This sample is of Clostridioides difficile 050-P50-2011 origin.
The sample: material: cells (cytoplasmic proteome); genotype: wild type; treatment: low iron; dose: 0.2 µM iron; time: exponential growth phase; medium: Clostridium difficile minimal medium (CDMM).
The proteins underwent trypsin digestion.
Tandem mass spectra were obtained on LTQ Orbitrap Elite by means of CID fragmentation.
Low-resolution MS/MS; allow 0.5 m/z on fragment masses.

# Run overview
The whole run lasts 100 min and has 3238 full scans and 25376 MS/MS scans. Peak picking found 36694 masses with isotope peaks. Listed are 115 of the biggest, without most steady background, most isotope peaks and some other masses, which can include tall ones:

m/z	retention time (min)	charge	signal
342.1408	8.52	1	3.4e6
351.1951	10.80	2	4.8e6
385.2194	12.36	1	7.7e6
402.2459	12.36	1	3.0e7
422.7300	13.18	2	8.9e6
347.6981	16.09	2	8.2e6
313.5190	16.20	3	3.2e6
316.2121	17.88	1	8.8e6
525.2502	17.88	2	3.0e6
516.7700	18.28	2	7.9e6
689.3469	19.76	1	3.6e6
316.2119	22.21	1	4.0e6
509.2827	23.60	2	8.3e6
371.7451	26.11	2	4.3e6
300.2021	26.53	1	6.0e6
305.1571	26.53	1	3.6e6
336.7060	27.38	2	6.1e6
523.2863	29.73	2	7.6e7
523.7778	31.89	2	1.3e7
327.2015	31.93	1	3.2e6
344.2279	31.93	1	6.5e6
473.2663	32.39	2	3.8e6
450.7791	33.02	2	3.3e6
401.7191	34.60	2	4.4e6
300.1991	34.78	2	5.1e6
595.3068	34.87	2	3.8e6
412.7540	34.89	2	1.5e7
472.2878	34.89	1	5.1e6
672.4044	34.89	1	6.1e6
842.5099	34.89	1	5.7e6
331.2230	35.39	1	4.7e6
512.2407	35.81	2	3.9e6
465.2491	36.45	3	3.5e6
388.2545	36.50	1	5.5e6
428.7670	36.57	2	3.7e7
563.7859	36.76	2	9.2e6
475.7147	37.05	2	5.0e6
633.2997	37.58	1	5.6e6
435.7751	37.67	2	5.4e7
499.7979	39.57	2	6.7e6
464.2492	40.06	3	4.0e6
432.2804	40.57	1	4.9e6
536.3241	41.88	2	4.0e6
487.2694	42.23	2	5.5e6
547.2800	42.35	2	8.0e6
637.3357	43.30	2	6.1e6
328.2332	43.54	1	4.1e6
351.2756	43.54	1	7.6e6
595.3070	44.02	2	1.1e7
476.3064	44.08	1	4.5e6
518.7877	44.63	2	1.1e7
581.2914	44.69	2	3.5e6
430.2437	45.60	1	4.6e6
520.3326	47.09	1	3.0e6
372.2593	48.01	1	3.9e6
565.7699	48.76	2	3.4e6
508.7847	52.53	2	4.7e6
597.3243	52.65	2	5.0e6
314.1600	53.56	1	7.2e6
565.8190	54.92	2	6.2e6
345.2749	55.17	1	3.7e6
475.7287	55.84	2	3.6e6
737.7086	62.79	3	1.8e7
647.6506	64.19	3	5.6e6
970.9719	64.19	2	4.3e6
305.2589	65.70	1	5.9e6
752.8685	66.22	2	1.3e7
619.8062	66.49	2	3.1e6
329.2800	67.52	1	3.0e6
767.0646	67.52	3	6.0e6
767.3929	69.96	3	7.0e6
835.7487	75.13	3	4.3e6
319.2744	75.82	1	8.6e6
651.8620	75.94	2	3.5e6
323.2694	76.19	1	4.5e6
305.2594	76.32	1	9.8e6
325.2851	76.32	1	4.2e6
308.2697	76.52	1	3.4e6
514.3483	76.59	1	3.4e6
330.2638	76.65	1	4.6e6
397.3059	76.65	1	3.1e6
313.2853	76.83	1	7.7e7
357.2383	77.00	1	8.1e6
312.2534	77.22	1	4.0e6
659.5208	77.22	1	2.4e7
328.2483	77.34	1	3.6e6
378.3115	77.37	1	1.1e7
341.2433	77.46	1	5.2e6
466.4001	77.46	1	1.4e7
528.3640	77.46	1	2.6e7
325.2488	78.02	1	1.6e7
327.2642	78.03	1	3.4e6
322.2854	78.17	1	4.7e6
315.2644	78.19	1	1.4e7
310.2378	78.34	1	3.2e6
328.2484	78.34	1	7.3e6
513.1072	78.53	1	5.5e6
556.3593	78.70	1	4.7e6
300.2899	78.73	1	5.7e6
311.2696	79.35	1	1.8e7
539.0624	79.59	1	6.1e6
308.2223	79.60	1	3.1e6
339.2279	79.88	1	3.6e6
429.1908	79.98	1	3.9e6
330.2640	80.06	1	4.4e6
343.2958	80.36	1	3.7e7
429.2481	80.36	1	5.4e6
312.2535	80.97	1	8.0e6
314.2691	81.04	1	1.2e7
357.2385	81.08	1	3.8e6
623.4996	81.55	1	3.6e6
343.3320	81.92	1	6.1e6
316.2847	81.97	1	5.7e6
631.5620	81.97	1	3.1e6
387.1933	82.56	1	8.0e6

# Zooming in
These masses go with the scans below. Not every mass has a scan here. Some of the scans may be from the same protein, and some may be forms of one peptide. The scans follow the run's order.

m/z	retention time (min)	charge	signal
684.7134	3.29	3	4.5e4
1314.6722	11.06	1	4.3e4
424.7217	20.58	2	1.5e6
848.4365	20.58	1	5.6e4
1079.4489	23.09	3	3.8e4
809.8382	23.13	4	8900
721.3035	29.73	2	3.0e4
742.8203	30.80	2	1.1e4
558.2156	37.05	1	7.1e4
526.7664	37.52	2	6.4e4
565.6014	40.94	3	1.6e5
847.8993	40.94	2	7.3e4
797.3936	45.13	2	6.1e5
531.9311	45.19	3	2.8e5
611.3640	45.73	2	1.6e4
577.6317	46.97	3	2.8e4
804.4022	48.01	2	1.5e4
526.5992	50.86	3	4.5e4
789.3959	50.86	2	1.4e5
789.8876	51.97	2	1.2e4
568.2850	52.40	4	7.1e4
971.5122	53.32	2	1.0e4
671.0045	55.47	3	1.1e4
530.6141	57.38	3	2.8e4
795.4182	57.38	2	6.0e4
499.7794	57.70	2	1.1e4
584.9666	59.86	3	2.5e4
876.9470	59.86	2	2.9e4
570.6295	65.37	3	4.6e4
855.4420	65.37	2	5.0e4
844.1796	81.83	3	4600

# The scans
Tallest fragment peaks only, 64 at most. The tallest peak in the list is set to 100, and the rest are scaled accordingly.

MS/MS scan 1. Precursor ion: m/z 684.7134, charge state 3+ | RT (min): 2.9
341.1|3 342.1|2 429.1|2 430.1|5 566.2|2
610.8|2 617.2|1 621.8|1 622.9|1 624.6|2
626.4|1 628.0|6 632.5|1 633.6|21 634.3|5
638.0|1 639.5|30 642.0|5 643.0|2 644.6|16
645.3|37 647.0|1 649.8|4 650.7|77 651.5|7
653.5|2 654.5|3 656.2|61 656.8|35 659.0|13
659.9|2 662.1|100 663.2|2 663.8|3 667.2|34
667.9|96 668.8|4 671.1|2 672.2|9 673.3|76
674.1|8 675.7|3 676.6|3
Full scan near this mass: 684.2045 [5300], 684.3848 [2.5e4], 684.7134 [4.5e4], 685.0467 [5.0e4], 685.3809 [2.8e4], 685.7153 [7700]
Best hit: unidentified

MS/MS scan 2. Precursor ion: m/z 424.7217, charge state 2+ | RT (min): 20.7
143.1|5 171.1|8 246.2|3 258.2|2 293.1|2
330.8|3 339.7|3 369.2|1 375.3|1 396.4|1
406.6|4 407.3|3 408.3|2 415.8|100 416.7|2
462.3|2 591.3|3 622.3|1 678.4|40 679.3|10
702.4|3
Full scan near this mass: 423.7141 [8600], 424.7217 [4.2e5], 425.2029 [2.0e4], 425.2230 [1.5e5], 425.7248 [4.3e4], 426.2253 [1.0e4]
Best hit: GLSESEVK
Estimated probability: 0.99
Competing matches: none close
Source protein: P-type Ca(2+) transporter (BN1095_260025, A0A069A961)
Fragment matches:
- precursor-H2O^2, 415.8
- y6, 678.4
- y6 M+1, 679.3
- b2, 171.1
- a2, 143.1
- y5, 591.3
- b7, 702.4
- y6-H2O^2, 330.8
- y2, 246.2
- y6^2, 339.7
- y4, 462.3
- b3, 258.2
- y3, 375.3
- b4-H2O, 369.2

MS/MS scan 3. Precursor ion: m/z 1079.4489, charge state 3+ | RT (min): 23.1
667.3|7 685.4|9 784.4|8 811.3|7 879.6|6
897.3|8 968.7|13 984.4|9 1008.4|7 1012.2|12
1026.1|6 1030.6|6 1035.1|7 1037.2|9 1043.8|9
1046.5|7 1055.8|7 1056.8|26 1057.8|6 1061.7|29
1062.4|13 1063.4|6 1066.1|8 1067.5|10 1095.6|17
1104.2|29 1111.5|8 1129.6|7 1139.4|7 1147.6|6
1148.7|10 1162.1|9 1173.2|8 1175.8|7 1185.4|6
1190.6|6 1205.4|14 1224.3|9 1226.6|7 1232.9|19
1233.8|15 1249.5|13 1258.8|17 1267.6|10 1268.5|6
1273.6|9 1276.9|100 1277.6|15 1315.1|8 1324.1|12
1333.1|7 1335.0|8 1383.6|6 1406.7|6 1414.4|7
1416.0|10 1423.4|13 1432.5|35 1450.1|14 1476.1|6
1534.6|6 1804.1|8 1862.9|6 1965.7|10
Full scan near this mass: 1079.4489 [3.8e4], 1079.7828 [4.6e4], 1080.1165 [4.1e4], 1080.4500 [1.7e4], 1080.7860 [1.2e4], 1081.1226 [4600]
Best hit: GDNSPTISGNSPSSNSSGGSSSSGGSSGGSSGGSSSSK
Estimated probability: 0.90
Competing matches: none close
Source protein: Hemagglutinin/adhesin cwpV (cwpV, Q188W0)
Fragment matches:
- y31^2, 1276.9
- y34^2, 1432.5
- y27^2, 1104.2
- y30^2, 1232.9
- y24^2, 968.7
- y32-H2O^2, 1324.1
- y25^2, 1012.2
- y31-H2O^2, 1267.6
- y12, 984.4
- a14, 1273.6
- b7, 685.4
- y14-NH3, 1111.5
- y11, 897.3
- b9-H2O, 811.3
- b7-H2O, 667.3
- y26^2, 1055.8
- y32^2, 1333.1
- b11, 1030.6
- y28^2, 1147.6
- y33^2, 1383.6
- y15, 1185.4

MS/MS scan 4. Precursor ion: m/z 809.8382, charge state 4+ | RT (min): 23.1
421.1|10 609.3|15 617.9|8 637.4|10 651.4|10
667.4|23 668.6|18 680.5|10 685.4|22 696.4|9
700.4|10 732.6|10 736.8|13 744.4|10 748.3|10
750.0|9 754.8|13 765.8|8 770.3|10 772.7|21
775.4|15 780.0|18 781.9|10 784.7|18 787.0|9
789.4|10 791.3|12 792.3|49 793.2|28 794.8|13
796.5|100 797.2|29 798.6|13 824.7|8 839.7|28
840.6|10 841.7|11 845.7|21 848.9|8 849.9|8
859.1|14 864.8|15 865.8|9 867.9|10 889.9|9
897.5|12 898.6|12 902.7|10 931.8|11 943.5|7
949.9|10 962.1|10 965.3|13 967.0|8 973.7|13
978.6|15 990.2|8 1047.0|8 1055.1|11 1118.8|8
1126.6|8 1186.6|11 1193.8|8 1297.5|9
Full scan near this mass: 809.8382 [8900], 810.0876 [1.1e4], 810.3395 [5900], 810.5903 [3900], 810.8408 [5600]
Best hit: GDNSPTISGNSPSSNSSGGSSSSGGSSGGSSGGSSSSK
Estimated probability: 0.90
Competing matches: none close
Source protein: Hemagglutinin/adhesin cwpV (cwpV, Q188W0)
Fragment matches:
- b7-H2O, 667.4
- b7, 685.4
- y7, 609.3
- y11, 897.5
- b24^2, 1055.1
- y17^2, 680.5
- y22^2, 867.9
- y8, 696.4
- y21^2, 824.7
- b10, 943.5

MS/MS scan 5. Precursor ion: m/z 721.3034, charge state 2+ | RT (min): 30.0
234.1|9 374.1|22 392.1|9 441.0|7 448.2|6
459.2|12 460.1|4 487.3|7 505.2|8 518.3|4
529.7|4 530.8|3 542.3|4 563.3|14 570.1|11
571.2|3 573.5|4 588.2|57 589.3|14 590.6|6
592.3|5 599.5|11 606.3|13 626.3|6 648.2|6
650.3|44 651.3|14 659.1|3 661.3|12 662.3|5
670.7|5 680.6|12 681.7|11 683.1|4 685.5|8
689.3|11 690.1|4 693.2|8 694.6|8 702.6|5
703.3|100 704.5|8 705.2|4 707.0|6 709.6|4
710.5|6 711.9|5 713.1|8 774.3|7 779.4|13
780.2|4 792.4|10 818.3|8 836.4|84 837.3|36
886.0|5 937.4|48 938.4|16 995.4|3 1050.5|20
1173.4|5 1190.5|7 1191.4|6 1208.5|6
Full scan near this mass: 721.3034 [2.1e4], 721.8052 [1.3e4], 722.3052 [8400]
Best hit: EDM[Oxidation]LTGESDDVSK
Estimated probability: 0.99
Competing matches: none close
Source protein: P-type Ca(2+) transporter (BN1095_260025, A0A069A961)
Fragment matches:
- y8, 836.4
- b5-H2O, 588.2
- y9, 937.4
- y6, 650.3
- y8 M+1, 837.3
- b3-H2O, 374.1
- y10, 1050.5
- y9 M+1, 938.4
- y5, 563.3
- y6 M+1, 651.3
- b5-H2O M+1, 589.3
- y7, 779.4
- b5, 606.3
- y11^2, 599.5
- b7, 792.4
- b3, 392.1
- y2, 234.1
- b4, 505.2
- y8-H2O, 818.3
- b7-H2O, 774.3
- b4-H2O, 487.3
- b11-H2O, 1190.5
- b11, 1208.5
- b11-H2O M+1, 1191.4
- y4, 448.2
- y7 M+1, 780.2

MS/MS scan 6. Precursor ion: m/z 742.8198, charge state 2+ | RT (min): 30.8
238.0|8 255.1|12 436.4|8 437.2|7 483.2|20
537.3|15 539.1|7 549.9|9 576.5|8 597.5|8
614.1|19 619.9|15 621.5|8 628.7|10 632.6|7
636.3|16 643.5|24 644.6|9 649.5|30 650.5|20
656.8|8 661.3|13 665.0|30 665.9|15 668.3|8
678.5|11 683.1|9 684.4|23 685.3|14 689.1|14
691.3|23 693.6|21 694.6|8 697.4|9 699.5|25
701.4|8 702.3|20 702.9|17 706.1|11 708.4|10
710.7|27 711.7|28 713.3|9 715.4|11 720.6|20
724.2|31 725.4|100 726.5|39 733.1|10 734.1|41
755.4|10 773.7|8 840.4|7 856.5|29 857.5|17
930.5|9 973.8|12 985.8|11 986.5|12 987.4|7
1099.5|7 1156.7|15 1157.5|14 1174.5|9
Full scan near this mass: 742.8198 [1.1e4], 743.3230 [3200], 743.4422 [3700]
Best hit: VGGN[Deamidated]GNETAFNEM[Oxidation]K
Estimated probability: 0.90
Competing matches: none close
Source protein: Hemagglutinin/adhesin cwpV (cwpV, Q188W0)
Fragment matches:
- precursor-H2O^2, 734.1
- y12^2, 665.0
- y7, 856.5
- y5, 684.4
- y13^2, 693.6
- b6-NH3, 483.2
- y7 M+1, 857.5
- y10, 1156.7
- y4, 537.3
- y10 M+1, 1157.5
- y6, 755.4
- b10-H2O, 930.5
- b8-NH3, 713.3
- b12-NH3, 1174.5
- y9, 1099.5

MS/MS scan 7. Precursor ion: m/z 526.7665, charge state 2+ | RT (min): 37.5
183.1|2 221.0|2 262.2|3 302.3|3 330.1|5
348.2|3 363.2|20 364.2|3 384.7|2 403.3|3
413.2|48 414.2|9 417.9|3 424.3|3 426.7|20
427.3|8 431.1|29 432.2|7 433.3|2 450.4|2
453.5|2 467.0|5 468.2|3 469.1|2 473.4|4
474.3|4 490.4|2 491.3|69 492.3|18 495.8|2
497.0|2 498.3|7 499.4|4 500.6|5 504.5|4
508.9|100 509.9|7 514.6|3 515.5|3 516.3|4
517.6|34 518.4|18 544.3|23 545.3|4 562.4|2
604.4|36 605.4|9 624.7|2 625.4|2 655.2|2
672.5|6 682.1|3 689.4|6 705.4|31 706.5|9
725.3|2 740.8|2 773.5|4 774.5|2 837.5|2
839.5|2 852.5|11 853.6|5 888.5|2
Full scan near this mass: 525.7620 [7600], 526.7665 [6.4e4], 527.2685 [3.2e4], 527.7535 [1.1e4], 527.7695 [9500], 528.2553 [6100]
Best hit: EAFTIQTDK
Estimated probability: 0.99
Competing matches: none close
Source protein: Hemagglutinin/adhesin cwpV (cwpV, Q188W0)
Fragment matches:
- y4, 491.3
- y5, 604.4
- precursor-H2O^2, 517.6
- y6, 705.4
- b4-H2O, 431.1
- b5-H2O, 544.3
- y3, 363.2
- y7^2, 426.7
- y4 M+1, 492.3
- y7, 852.5
- y6 M+1, 706.5
- y5 M+1, 605.4
- b4-H2O M+1, 432.2
- b6-H2O, 672.5
- y7 M+1, 853.6
- y4-NH3, 474.3
- b5-H2O M+1, 545.3
- b7-H2O, 773.5
- y4-H2O, 473.4
- y3 M+1, 364.2
- y2, 262.2
- b3, 348.2
- b5, 562.4
- b8-H2O, 888.5
- b2-H2O, 183.1

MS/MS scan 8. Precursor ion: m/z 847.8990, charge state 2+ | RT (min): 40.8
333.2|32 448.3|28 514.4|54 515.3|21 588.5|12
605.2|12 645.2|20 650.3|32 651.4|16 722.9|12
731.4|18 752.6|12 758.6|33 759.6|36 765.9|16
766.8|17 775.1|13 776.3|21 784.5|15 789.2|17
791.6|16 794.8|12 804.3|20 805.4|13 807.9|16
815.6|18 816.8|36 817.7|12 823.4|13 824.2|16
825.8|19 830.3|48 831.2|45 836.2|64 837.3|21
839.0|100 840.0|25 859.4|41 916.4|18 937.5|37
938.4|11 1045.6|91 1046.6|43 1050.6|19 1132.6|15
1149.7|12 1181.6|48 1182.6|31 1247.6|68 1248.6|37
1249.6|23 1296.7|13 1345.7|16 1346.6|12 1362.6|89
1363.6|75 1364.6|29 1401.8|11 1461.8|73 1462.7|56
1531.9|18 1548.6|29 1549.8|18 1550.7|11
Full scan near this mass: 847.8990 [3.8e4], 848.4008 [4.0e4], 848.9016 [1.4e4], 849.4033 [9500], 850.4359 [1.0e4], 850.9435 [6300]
Compared with scan 5, the neutral mass is about 253.19 Da heavier. The peaks in common include scan 5's y4, y6, y8, y9 and y10. Moved by the same mass: that scan's b3 to 645.2 (b5 here), b4 to 758.6 (b6 here), b5 to 859.4 (b7 here), b7 to 1045.6 (b9 here), b11 to 1461.8 (b13 here).
Best hit: IREDMLTGESDDVSK
Estimated probability: 0.99
Competing matches: none close
Source protein: P-type Ca(2+) transporter (BN1095_260025, A0A069A961)
Fragment matches:
- precursor-H2O^2, 839.0
- b9, 1045.6
- b12, 1362.6
- b12 M+1, 1363.6
- b13, 1461.8
- b11, 1247.6
- y8, 836.2
- b13 M+1, 1462.7
- b4, 514.4
- y11, 1181.6
- b9 M+1, 1046.6
- b7, 859.4
- y9, 937.5
- b11 M+1, 1248.6
- b6, 758.6
- y3, 333.2
- y6, 650.3
- y11 M+1, 1182.6
- b14, 1548.6
- y4, 448.3
- b4 M+1, 515.3
- y8 M+1, 837.3
- b5, 645.2
- y10, 1050.6
- b13^2, 731.4
- b14 M+1, 1549.8
- b8, 916.4
- y6 M+1, 651.4
- b12-NH3, 1345.7
- y14^2, 791.6
- b10, 1132.6
- b14^2, 775.1
- y12, 1296.7
- b12-NH3 M+1, 1346.6
- y9 M+1, 938.4

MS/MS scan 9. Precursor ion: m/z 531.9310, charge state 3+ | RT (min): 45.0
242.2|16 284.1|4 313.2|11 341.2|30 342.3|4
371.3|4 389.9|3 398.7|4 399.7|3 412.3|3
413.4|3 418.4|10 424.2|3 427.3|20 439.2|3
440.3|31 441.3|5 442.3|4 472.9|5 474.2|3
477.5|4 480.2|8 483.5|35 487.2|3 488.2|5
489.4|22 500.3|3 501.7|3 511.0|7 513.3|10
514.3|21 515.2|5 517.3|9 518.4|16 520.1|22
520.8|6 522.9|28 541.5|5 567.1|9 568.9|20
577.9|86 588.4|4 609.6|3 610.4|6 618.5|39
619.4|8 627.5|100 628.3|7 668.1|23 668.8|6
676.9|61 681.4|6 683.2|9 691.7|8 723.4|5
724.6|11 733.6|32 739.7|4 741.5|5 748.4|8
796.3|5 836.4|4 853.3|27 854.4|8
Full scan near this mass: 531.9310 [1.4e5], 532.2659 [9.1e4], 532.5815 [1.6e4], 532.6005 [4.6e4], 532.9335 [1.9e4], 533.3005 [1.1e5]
Best hit: GALVVTSIGDNSEM[Oxidation]GK
Estimated probability: 0.99
Competing matches: none close
Source protein: P-type Ca(2+) transporter (BN1095_260025, A0A069A961)
Fragment matches:
- y12^2, 627.5
- y11^2, 577.9
- y13^2, 676.9
- y9^2, 483.5
- y14^2, 733.6
- b5, 440.3
- b4, 341.2
- y8, 853.3
- b11^2, 514.3
- y11-H2O^2, 568.9
- y8^2, 427.3
- b3, 242.2
- y10-H2O^2, 518.4
- b15^2 or y14-H2O^2, 724.6
- a4, 313.2
- y8-H2O^2, 418.4
- a6, 513.3
- y5, 567.1
- y8 M+1, 854.4
- y4, 480.2
- y6, 681.4
- b8, 741.5
- y7, 796.3
- b5 M+1, 441.3
- b8-H2O, 723.4
- b6, 541.5

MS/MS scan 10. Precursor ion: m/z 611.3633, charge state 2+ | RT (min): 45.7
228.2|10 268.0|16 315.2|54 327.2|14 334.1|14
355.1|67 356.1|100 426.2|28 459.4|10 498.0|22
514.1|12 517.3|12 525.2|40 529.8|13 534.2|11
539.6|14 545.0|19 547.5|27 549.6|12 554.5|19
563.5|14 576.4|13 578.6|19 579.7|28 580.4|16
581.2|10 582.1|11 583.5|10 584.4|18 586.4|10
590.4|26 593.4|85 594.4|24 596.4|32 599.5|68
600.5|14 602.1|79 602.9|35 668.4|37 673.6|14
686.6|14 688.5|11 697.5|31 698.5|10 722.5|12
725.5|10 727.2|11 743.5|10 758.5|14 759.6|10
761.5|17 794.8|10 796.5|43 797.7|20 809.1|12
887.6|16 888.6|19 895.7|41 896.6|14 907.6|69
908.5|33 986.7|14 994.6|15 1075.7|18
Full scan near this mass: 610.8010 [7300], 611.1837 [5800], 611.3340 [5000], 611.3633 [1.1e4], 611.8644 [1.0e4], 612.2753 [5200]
Best hit: GAVVVQE[Methyl]PIPAK
Estimated probability: 0.90
Competing matches: none close
Source protein: P-type Ca(2+) transporter (BN1095_260025, A0A069A961)
Fragment matches:
- precursor-H2O^2, 602.1
- b9, 907.6
- y3, 315.2
- y7, 796.5
- y8, 895.7
- y5, 525.2
- y6, 668.4
- b9 M+1, 908.5
- b7, 697.5
- b5, 426.2
- y10^2, 547.5
- y9^2, 498.0
- b6, 554.5
- b11, 1075.7
- y9, 994.6
- y8 M+1, 896.6
- b4, 327.2
- b10-H2O, 986.7
- b7 M+1, 698.5
- b3, 228.2

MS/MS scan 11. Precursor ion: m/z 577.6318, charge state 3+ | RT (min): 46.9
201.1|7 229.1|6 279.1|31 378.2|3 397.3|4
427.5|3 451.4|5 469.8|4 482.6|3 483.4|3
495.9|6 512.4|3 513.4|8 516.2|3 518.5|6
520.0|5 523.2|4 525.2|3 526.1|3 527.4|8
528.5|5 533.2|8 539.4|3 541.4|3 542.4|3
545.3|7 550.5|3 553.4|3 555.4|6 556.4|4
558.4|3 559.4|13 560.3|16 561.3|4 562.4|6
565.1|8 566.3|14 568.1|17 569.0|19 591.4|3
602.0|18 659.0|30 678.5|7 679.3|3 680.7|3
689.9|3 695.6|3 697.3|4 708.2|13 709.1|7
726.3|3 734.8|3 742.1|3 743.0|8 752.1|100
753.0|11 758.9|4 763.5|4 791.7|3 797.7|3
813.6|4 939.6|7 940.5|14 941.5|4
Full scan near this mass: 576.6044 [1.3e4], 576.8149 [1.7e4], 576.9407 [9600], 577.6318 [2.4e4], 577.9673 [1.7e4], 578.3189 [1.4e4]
Best hit: DLSVNPEKGLSESEVK
Estimated probability: 0.99
Competing matches: none close
Source protein: P-type Ca(2+) transporter (BN1095_260025, A0A069A961)
Fragment matches:
- y14^2, 752.1
- y12^2, 659.0
- y11^2, 602.0
- b9, 940.5
- y13^2, 708.2
- y6, 678.5
- a2, 201.1
- b9 M+1, 941.5
- y5, 591.4
- y10^2, 553.4
- y6 M+1, 679.3

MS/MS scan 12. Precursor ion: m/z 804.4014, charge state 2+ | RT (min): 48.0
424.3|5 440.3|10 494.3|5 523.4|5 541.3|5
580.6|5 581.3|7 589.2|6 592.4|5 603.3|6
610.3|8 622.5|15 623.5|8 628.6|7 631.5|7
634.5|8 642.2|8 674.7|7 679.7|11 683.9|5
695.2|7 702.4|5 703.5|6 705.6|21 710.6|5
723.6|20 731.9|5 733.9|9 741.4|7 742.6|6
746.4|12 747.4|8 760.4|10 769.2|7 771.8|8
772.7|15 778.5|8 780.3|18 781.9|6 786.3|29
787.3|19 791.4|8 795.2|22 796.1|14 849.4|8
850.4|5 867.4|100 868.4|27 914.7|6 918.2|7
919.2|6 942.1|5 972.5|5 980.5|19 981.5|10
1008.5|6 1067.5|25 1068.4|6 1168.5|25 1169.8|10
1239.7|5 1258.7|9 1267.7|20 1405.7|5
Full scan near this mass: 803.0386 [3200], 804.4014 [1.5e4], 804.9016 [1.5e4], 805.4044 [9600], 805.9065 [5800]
Compared with scan 9, the neutral mass is about 14.02 Da heavier. Recurring here: that scan's b5, b6 and b8. Moved by the same mass, divided by the ion's charge: that scan's y4 to 494.3, y5 to 581.3, y6 to 695.2, y8 to 867.4, y12^2 to 634.5.
Best hit: GALVVTSIGDNSE[Methyl]M[Oxidation]GK
Estimated probability: 0.85
Competing matches: none close
Source protein: P-type Ca(2+) transporter (BN1095_260025, A0A069A961)
Fragment matches:
- y8, 867.4
- y8 M+1, 868.4
- y10, 1067.5
- y11, 1168.5
- y12, 1267.7
- y9, 980.5
- y9 M+1, 981.5
- b5, 440.3
- b7-H2O, 610.3
- y8-H2O, 849.4
- y12^2, 634.5
- b8, 741.4
- y6, 695.2
- y5, 581.3
- y10 M+1, 1068.4
- b6-H2O, 523.4
- b13-H2O, 1239.7
- y4, 494.3
- y13^2, 683.9
- b6, 541.3

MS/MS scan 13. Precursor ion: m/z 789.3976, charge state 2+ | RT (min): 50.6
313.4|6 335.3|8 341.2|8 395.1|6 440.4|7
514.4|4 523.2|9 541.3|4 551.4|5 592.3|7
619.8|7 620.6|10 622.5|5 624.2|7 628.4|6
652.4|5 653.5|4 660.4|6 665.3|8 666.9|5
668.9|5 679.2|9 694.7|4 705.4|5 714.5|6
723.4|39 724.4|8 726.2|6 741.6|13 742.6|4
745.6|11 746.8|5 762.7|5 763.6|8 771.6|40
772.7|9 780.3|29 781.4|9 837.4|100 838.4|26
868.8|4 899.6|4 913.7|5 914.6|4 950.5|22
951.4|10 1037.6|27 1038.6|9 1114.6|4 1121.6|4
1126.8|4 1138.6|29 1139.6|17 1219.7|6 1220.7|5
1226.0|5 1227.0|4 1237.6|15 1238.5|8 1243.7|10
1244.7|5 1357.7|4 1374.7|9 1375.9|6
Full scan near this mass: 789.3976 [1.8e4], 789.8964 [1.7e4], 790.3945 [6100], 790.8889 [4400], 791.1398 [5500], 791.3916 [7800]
Compared with scan 9, the neutral mass is about 15.99 Da lighter. The peaks in common include scan 9's b4, b5, b6 and b8. Moved by the same mass, divided by the ion's charge: scan 9's y5 to 551.4, y6 to 665.3, y7 to 780.3, y8 to 837.4, y13^2 to 668.9.
Best hit: GALVVTSIGDNSEMGK
Estimated probability: 0.99
Competing matches: none close
Source protein: P-type Ca(2+) transporter (BN1095_260025, A0A069A961)
Fragment matches:
- y8, 837.4
- b8-H2O, 723.4
- y7, 780.3
- y11, 1138.6
- y10, 1037.6
- y8 M+1, 838.4
- y9, 950.5
- y11 M+1, 1139.6
- y12, 1237.6
- b8, 741.6
- y9 M+1, 951.4
- b13, 1243.7
- y10 M+1, 1038.6
- b6-H2O, 523.2
- y7 M+1, 781.4
- b14, 1374.7
- b8-H2O M+1, 724.4
- y6, 665.3
- y3, 335.3
- y12 M+1, 1238.5
- b4, 341.2
- b5, 440.4
- a4, 313.4
- b14 M+1, 1375.9
- b7, 628.4
- y12-H2O, 1219.7
- y13^2, 668.9
- b13 M+1, 1244.7
- b10, 913.7
- y5, 551.4
- b12, 1114.6
- b6, 541.3
- b14-NH3, 1357.7
- b8 M+1, 742.6
- y11-NH3, 1121.6

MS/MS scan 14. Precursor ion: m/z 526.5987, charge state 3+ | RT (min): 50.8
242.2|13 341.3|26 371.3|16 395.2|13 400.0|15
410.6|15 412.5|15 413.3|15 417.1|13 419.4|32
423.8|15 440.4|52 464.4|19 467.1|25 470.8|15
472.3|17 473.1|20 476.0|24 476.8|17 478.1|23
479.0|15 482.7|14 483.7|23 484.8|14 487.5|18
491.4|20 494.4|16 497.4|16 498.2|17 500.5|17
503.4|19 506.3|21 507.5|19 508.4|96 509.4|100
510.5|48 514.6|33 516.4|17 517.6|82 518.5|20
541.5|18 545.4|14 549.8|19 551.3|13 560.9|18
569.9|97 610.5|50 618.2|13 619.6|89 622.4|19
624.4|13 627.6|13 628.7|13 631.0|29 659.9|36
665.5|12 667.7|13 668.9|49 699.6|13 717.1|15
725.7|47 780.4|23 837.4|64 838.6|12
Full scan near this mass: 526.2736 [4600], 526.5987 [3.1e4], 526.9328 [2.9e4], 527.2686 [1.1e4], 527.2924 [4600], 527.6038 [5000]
Same neutral mass as scan 13, at another charge and at about the same time. The peaks in common include that scan's b4, b5, b6, y5, y6, y7, y8 and y13^2.
Best hit: GALVVTSIGDNSEMGK
Estimated probability: 0.99
Competing matches: none close
Source protein: P-type Ca(2+) transporter (BN1095_260025, A0A069A961)
Fragment matches:
- y11^2, 569.9
- y12^2, 619.6
- y8, 837.4
- b5, 440.4
- y13^2, 668.9
- y14^2, 725.7
- b11^2, 514.6
- y8^2, 419.4
- b4, 341.3
- y9^2, 476.0
- y7, 780.4
- y4, 464.4
- b13^2, 622.4
- b6, 541.5
- b8^2, 371.3
- b9^2, 400.0
- y5, 551.3
- b3, 242.2
- y6, 665.5
- y8 M+1, 838.6

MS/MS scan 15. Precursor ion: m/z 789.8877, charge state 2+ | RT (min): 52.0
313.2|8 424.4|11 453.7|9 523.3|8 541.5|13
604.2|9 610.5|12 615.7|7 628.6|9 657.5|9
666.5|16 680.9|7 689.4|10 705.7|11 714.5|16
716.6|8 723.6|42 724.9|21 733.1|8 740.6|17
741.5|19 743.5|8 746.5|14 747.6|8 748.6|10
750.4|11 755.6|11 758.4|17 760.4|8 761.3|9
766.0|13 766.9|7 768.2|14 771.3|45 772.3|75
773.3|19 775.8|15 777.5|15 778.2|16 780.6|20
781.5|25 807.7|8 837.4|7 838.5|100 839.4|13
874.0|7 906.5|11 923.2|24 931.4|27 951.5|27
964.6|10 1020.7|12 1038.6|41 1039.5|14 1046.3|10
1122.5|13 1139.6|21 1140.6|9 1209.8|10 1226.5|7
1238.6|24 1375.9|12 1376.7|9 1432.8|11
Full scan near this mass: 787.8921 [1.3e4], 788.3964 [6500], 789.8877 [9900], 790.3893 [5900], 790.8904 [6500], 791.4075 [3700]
Relative to scan 13, the neutral mass is about 0.98 Da heavier. The peaks in common include scan 13's b6, b7 and b8.
Best hit: GALVVTSIGDN[Deamidated]SEMGK
Estimated probability: 0.90
Competing matches: none close
Source protein: P-type Ca(2+) transporter (BN1095_260025, A0A069A961)
Fragment matches:
- y8, 838.5
- b8-H2O, 723.6
- y10, 1038.6
- y9, 951.5
- y7, 781.5
- y12, 1238.6
- y11, 1139.6
- b9-H2O, 780.6
- b8, 741.5
- y6, 666.5
- y10 M+1, 1039.5
- b6, 541.5
- y8 M+1, 839.4
- b7-H2O, 610.5
- b15, 1432.8
- b7, 628.6
- y11 M+1, 1140.6

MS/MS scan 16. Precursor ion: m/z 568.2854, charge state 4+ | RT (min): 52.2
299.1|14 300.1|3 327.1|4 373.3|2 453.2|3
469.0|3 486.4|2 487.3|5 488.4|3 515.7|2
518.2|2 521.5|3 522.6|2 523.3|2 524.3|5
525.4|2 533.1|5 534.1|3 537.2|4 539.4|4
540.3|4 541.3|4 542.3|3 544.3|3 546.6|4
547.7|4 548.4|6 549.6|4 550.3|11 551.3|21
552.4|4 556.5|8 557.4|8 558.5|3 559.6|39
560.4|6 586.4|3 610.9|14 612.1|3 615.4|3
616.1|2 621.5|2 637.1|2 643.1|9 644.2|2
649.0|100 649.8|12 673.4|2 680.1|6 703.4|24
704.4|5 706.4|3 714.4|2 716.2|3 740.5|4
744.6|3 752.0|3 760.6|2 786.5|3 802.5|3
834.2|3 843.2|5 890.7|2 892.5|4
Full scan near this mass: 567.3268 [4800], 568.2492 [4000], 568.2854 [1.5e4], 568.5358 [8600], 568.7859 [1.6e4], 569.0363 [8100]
Best hit: YYNVDKEEVTKDLSVNPEK
Estimated probability: 0.99
Competing matches: none close
Source protein: P-type Ca(2+) transporter (BN1095_260025, A0A069A961)
Fragment matches:
- y17^3, 649.0
- a2, 299.1
- y16^3, 610.9
- y4, 487.3
- b4, 540.3
- b2, 327.1
- y5, 586.4
- y7, 786.5
- y3, 373.3
- y6, 673.4

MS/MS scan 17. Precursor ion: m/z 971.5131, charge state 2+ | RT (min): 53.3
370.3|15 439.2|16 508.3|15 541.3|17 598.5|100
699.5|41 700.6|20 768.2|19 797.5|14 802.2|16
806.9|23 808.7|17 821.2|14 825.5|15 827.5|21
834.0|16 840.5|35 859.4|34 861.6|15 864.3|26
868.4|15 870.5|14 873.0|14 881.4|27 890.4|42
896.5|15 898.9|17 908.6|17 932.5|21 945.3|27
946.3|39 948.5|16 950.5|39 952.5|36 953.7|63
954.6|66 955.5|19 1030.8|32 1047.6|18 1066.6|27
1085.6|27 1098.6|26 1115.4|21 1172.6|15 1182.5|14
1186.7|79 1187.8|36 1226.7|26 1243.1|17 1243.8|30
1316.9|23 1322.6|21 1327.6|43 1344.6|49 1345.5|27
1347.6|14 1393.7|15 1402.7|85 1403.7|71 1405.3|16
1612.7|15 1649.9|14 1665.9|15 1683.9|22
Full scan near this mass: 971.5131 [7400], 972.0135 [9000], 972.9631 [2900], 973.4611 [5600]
Best hit: not identified

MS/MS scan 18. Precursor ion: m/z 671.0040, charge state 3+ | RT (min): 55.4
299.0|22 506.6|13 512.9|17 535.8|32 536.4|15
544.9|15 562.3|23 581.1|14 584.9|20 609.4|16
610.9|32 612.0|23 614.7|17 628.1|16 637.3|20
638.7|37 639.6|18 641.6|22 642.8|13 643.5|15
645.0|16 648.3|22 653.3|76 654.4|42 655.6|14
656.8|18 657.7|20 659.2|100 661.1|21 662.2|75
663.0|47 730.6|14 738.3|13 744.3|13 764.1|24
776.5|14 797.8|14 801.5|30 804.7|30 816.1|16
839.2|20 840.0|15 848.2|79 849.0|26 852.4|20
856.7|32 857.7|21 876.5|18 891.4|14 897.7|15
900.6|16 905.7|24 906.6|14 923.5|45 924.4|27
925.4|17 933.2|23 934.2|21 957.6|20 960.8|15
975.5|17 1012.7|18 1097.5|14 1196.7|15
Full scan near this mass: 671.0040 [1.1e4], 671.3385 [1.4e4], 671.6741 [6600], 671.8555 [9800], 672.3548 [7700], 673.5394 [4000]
Best hit: AGAVSGTGATDSIANTTFEIK
Estimated probability: 0.90
Competing matches: none close
Source protein: Hemagglutinin/adhesin cwpV (cwpV, Q188W0)
Fragment matches:
- y8, 923.5
- y17^2, 856.7
- b13-H2O^2, 535.8
- y8 M+1, 924.4
- b20^2 or y19-H2O^2, 933.2
- y10^2, 562.3
- b4, 299.0
- y5, 637.3
- y7, 852.4
- b19^2, 876.5
- b12, 975.5
- b13^2, 544.9
- y4, 536.4
- y6 or b17^2, 738.3

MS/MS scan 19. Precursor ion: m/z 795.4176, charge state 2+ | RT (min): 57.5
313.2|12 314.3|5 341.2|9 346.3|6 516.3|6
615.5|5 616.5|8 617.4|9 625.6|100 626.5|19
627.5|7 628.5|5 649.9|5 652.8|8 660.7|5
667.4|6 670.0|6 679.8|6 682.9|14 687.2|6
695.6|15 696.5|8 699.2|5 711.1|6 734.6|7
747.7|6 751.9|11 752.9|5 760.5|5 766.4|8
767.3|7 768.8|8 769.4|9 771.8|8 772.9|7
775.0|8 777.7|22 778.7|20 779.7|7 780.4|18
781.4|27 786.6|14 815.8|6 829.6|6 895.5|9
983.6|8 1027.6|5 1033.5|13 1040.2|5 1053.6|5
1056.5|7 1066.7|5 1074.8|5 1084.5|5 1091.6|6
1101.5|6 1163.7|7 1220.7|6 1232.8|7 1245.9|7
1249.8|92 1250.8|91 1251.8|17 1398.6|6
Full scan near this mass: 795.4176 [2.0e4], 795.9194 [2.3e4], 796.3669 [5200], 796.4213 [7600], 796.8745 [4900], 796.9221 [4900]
Best hit: VAGLPSGLDYTAVGNR
Estimated probability: 0.90
Competing matches: none close
Source protein: Hemagglutinin/adhesin cwpV (cwpV, Q188W0)
Fragment matches:
- y12^2, 625.6
- y12, 1249.8
- y12 M+1, 1250.8
- y7, 780.4
- b8, 695.6
- precursor-H2O^2, 786.6
- a4, 313.2
- b4, 341.2
- y6, 617.4
- y8, 895.5
- b8 M+1, 696.5
- b11-H2O, 1056.5
- y3, 346.3
- y5, 516.3
- a8, 667.4

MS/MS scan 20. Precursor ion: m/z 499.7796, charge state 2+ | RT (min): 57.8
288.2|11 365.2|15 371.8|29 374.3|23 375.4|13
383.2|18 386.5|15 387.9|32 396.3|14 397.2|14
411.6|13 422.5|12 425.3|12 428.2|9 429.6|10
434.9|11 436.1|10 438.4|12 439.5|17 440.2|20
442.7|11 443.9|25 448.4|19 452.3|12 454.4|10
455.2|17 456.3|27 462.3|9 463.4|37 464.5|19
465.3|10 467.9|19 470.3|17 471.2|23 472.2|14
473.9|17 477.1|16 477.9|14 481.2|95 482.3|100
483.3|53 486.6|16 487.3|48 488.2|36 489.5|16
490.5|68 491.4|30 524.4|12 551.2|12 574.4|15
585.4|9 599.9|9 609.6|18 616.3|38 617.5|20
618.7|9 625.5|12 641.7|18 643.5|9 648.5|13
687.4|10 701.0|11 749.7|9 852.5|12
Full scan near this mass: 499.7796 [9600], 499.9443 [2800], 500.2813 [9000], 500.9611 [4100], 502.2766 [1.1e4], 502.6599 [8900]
Best hit: [Gln->pyro-Glu]-QLSAELNIK
Estimated probability: 0.99
Competing matches: none close
Source protein: Large ribosomal subunit protein uL6 (rplF, Q18CH5)
Fragment matches:
- precursor-H2O^2, 490.5
- y4, 487.3
- y5, 616.3
- y7^2, 387.9
- y3, 374.3
- y5 M+1, 617.5
- b4, 383.2
- b4-H2O, 365.2
- b8, 852.5
- y6, 687.4

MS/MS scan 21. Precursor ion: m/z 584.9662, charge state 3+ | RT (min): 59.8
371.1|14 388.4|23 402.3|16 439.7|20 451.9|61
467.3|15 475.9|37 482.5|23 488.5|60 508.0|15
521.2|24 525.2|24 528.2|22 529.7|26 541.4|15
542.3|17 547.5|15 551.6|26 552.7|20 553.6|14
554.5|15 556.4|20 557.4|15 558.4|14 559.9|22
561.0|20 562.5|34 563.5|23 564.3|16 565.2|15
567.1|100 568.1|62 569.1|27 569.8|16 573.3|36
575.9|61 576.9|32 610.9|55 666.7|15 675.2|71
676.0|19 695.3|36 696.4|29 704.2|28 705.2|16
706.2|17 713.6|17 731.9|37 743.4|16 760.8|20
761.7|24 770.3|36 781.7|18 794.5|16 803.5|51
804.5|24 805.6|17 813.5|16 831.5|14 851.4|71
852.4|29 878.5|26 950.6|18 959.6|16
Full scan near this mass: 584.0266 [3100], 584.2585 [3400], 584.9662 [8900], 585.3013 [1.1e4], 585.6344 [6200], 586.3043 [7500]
Best hit: TLLDNM[Oxidation]VVGVNTGFEK
Estimated probability: 0.99
Competing matches: none close
Source protein: Large ribosomal subunit protein uL6 (rplF, Q18CH5)
Fragment matches:
- y8, 851.4
- b8^2, 451.9
- b7 or b15^2, 803.5
- y9^2, 475.9
- y14^2, 770.3
- y6, 695.3
- y8 M+1, 852.4
- b10^2, 529.7
- y10^2, 525.2
- y9, 950.6
- y13^2, 713.6
- y7, 794.5
- b9, 959.6

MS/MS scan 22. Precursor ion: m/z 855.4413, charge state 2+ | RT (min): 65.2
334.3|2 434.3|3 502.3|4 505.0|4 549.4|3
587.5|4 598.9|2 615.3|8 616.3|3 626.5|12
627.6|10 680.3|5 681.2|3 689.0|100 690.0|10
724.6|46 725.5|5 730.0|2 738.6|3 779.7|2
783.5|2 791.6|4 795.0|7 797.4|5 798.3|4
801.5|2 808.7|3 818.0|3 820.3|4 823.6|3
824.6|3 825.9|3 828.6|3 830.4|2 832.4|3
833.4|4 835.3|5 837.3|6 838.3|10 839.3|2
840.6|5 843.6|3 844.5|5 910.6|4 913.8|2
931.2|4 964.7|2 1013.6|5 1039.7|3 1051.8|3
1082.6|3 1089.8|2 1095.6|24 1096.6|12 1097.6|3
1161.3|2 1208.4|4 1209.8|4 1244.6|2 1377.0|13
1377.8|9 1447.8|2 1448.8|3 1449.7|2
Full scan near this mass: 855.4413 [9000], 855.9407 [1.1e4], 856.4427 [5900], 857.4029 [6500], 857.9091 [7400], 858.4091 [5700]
Best hit: YVAPAIGQLTFDATDK
Estimated probability: 0.99
Competing matches: none close
Source protein: Hemagglutinin/adhesin cwpV (cwpV, Q188W0)
Fragment matches:
- y13^2, 689.0
- y14^2, 724.6
- y10, 1095.6
- y10 M+1, 1096.6
- b6, 615.3
- y7, 797.4
- b5, 502.3
- b6 M+1, 616.3
- y4, 434.3
- y5, 549.4
- b14, 1448.8
- y14, 1447.8
- b14 M+1, 1449.7
- b3, 334.3

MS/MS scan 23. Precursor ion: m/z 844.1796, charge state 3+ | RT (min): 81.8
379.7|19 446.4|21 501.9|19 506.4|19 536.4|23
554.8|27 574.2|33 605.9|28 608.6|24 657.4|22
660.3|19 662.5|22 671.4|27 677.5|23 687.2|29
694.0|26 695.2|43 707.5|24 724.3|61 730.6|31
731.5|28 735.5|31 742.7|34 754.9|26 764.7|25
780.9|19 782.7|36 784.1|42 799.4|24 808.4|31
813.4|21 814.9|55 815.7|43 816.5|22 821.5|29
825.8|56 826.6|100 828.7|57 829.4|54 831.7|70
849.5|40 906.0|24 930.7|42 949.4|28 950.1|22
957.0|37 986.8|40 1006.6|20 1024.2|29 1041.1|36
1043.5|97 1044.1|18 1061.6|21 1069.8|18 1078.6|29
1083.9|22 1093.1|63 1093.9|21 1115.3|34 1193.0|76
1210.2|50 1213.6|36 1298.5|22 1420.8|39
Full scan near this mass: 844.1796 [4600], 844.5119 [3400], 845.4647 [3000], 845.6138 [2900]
Best hit: IGVKPIIIPAGVEVTIAEGNLVTVK
Estimated probability: 0.99
Competing matches: none close
Source protein: Large ribosomal subunit protein uL6 (rplF, Q18CH5)
Fragment matches:
- y10 or b21^2, 1043.5
- b24^2, 1193.0
- b22^2, 1093.1
- y9, 930.7
- b20^2, 986.8
- y7, 730.6
- y13^2, 687.2
- b14^2, 694.0
- y15^2, 764.7
- b6, 608.6
- y18^2, 906.0
- y4, 446.4
- b10^2, 501.9

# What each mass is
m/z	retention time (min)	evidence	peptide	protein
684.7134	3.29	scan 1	unknown	-
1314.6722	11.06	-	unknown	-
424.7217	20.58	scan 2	GLSESEVK	P-type Ca(2+) transporter (A0A069A961)
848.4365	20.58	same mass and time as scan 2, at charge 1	GLSESEVK	P-type Ca(2+) transporter (A0A069A961)
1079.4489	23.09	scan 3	GDNSPTISGNSPSSNSSGGSSSSGGSSGGSSGGSSSSK	cwpV
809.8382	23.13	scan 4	GDNSPTISGNSPSSNSSGGSSSSGGSSGGSSGGSSSSK	cwpV
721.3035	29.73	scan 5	EDM[Oxidation]LTGESDDVSK	P-type Ca(2+) transporter (A0A069A961)
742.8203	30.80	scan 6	VGGN[Deamidated]GNETAFNEM[Oxidation]K	cwpV
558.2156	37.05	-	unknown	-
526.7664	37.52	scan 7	EAFTIQTDK	cwpV
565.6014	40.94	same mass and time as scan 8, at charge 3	IREDMLTGESDDVSK	P-type Ca(2+) transporter (A0A069A961)
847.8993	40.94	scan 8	IREDMLTGESDDVSK	P-type Ca(2+) transporter (A0A069A961)
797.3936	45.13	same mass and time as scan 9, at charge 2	GALVVTSIGDNSEM[Oxidation]GK	P-type Ca(2+) transporter (A0A069A961)
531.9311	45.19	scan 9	GALVVTSIGDNSEM[Oxidation]GK	P-type Ca(2+) transporter (A0A069A961)
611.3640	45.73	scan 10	GAVVVQE[Methyl]PIPAK	P-type Ca(2+) transporter (A0A069A961)
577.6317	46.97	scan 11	DLSVNPEKGLSESEVK	P-type Ca(2+) transporter (A0A069A961)
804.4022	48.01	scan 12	GALVVTSIGDNSE[Methyl]M[Oxidation]GK	P-type Ca(2+) transporter (A0A069A961)
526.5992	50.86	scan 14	GALVVTSIGDNSEMGK	P-type Ca(2+) transporter (A0A069A961)
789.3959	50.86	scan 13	GALVVTSIGDNSEMGK	P-type Ca(2+) transporter (A0A069A961)
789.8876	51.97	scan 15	GALVVTSIGDN[Deamidated]SEMGK	P-type Ca(2+) transporter (A0A069A961)
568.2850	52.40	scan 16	YYNVDKEEVTKDLSVNPEK	P-type Ca(2+) transporter (A0A069A961)
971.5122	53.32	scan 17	unknown	-
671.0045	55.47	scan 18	AGAVSGTGATDSIANTTFEIK	cwpV
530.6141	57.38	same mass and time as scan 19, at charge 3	VAGLPSGLDYTAVGNR	cwpV
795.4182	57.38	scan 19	VAGLPSGLDYTAVGNR	cwpV
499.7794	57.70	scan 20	[Gln->pyro-Glu]-QLSAELNIK	rplF
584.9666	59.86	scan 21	TLLDNM[Oxidation]VVGVNTGFEK	rplF
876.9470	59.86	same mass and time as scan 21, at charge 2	TLLDNM[Oxidation]VVGVNTGFEK	rplF
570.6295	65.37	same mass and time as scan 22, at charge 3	YVAPAIGQLTFDATDK	cwpV
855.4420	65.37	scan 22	YVAPAIGQLTFDATDK	cwpV
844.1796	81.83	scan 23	IGVKPIIIPAGVEVTIAEGNLVTVK	rplF

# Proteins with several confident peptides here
- Scans 2, 5, 8, 9, 10, 11, 12, 13, 14, 15 and 16: 7 peptides of P-type Ca(2+) transporter (BN1095_260025, A0A069A961). These scans cover residues 13-39, 171-185, 200-211 and 227-242 of its 923 residues.
- Scans 3, 4, 6, 7, 18, 19 and 22: 6 peptides of Hemagglutinin/adhesin cwpV (cwpV, Q188W0). These scans cover residues 312-325, 364-372, 484-521, 570-585, 615-635 and 637-652 of its 1622 residues.
- Scans 20, 21 and 23: 3 peptides of Large ribosomal subunit protein uL6 (rplF, Q18CH5). These scans cover residues 4-28, 37-45 and 71-86 of its 180 residues.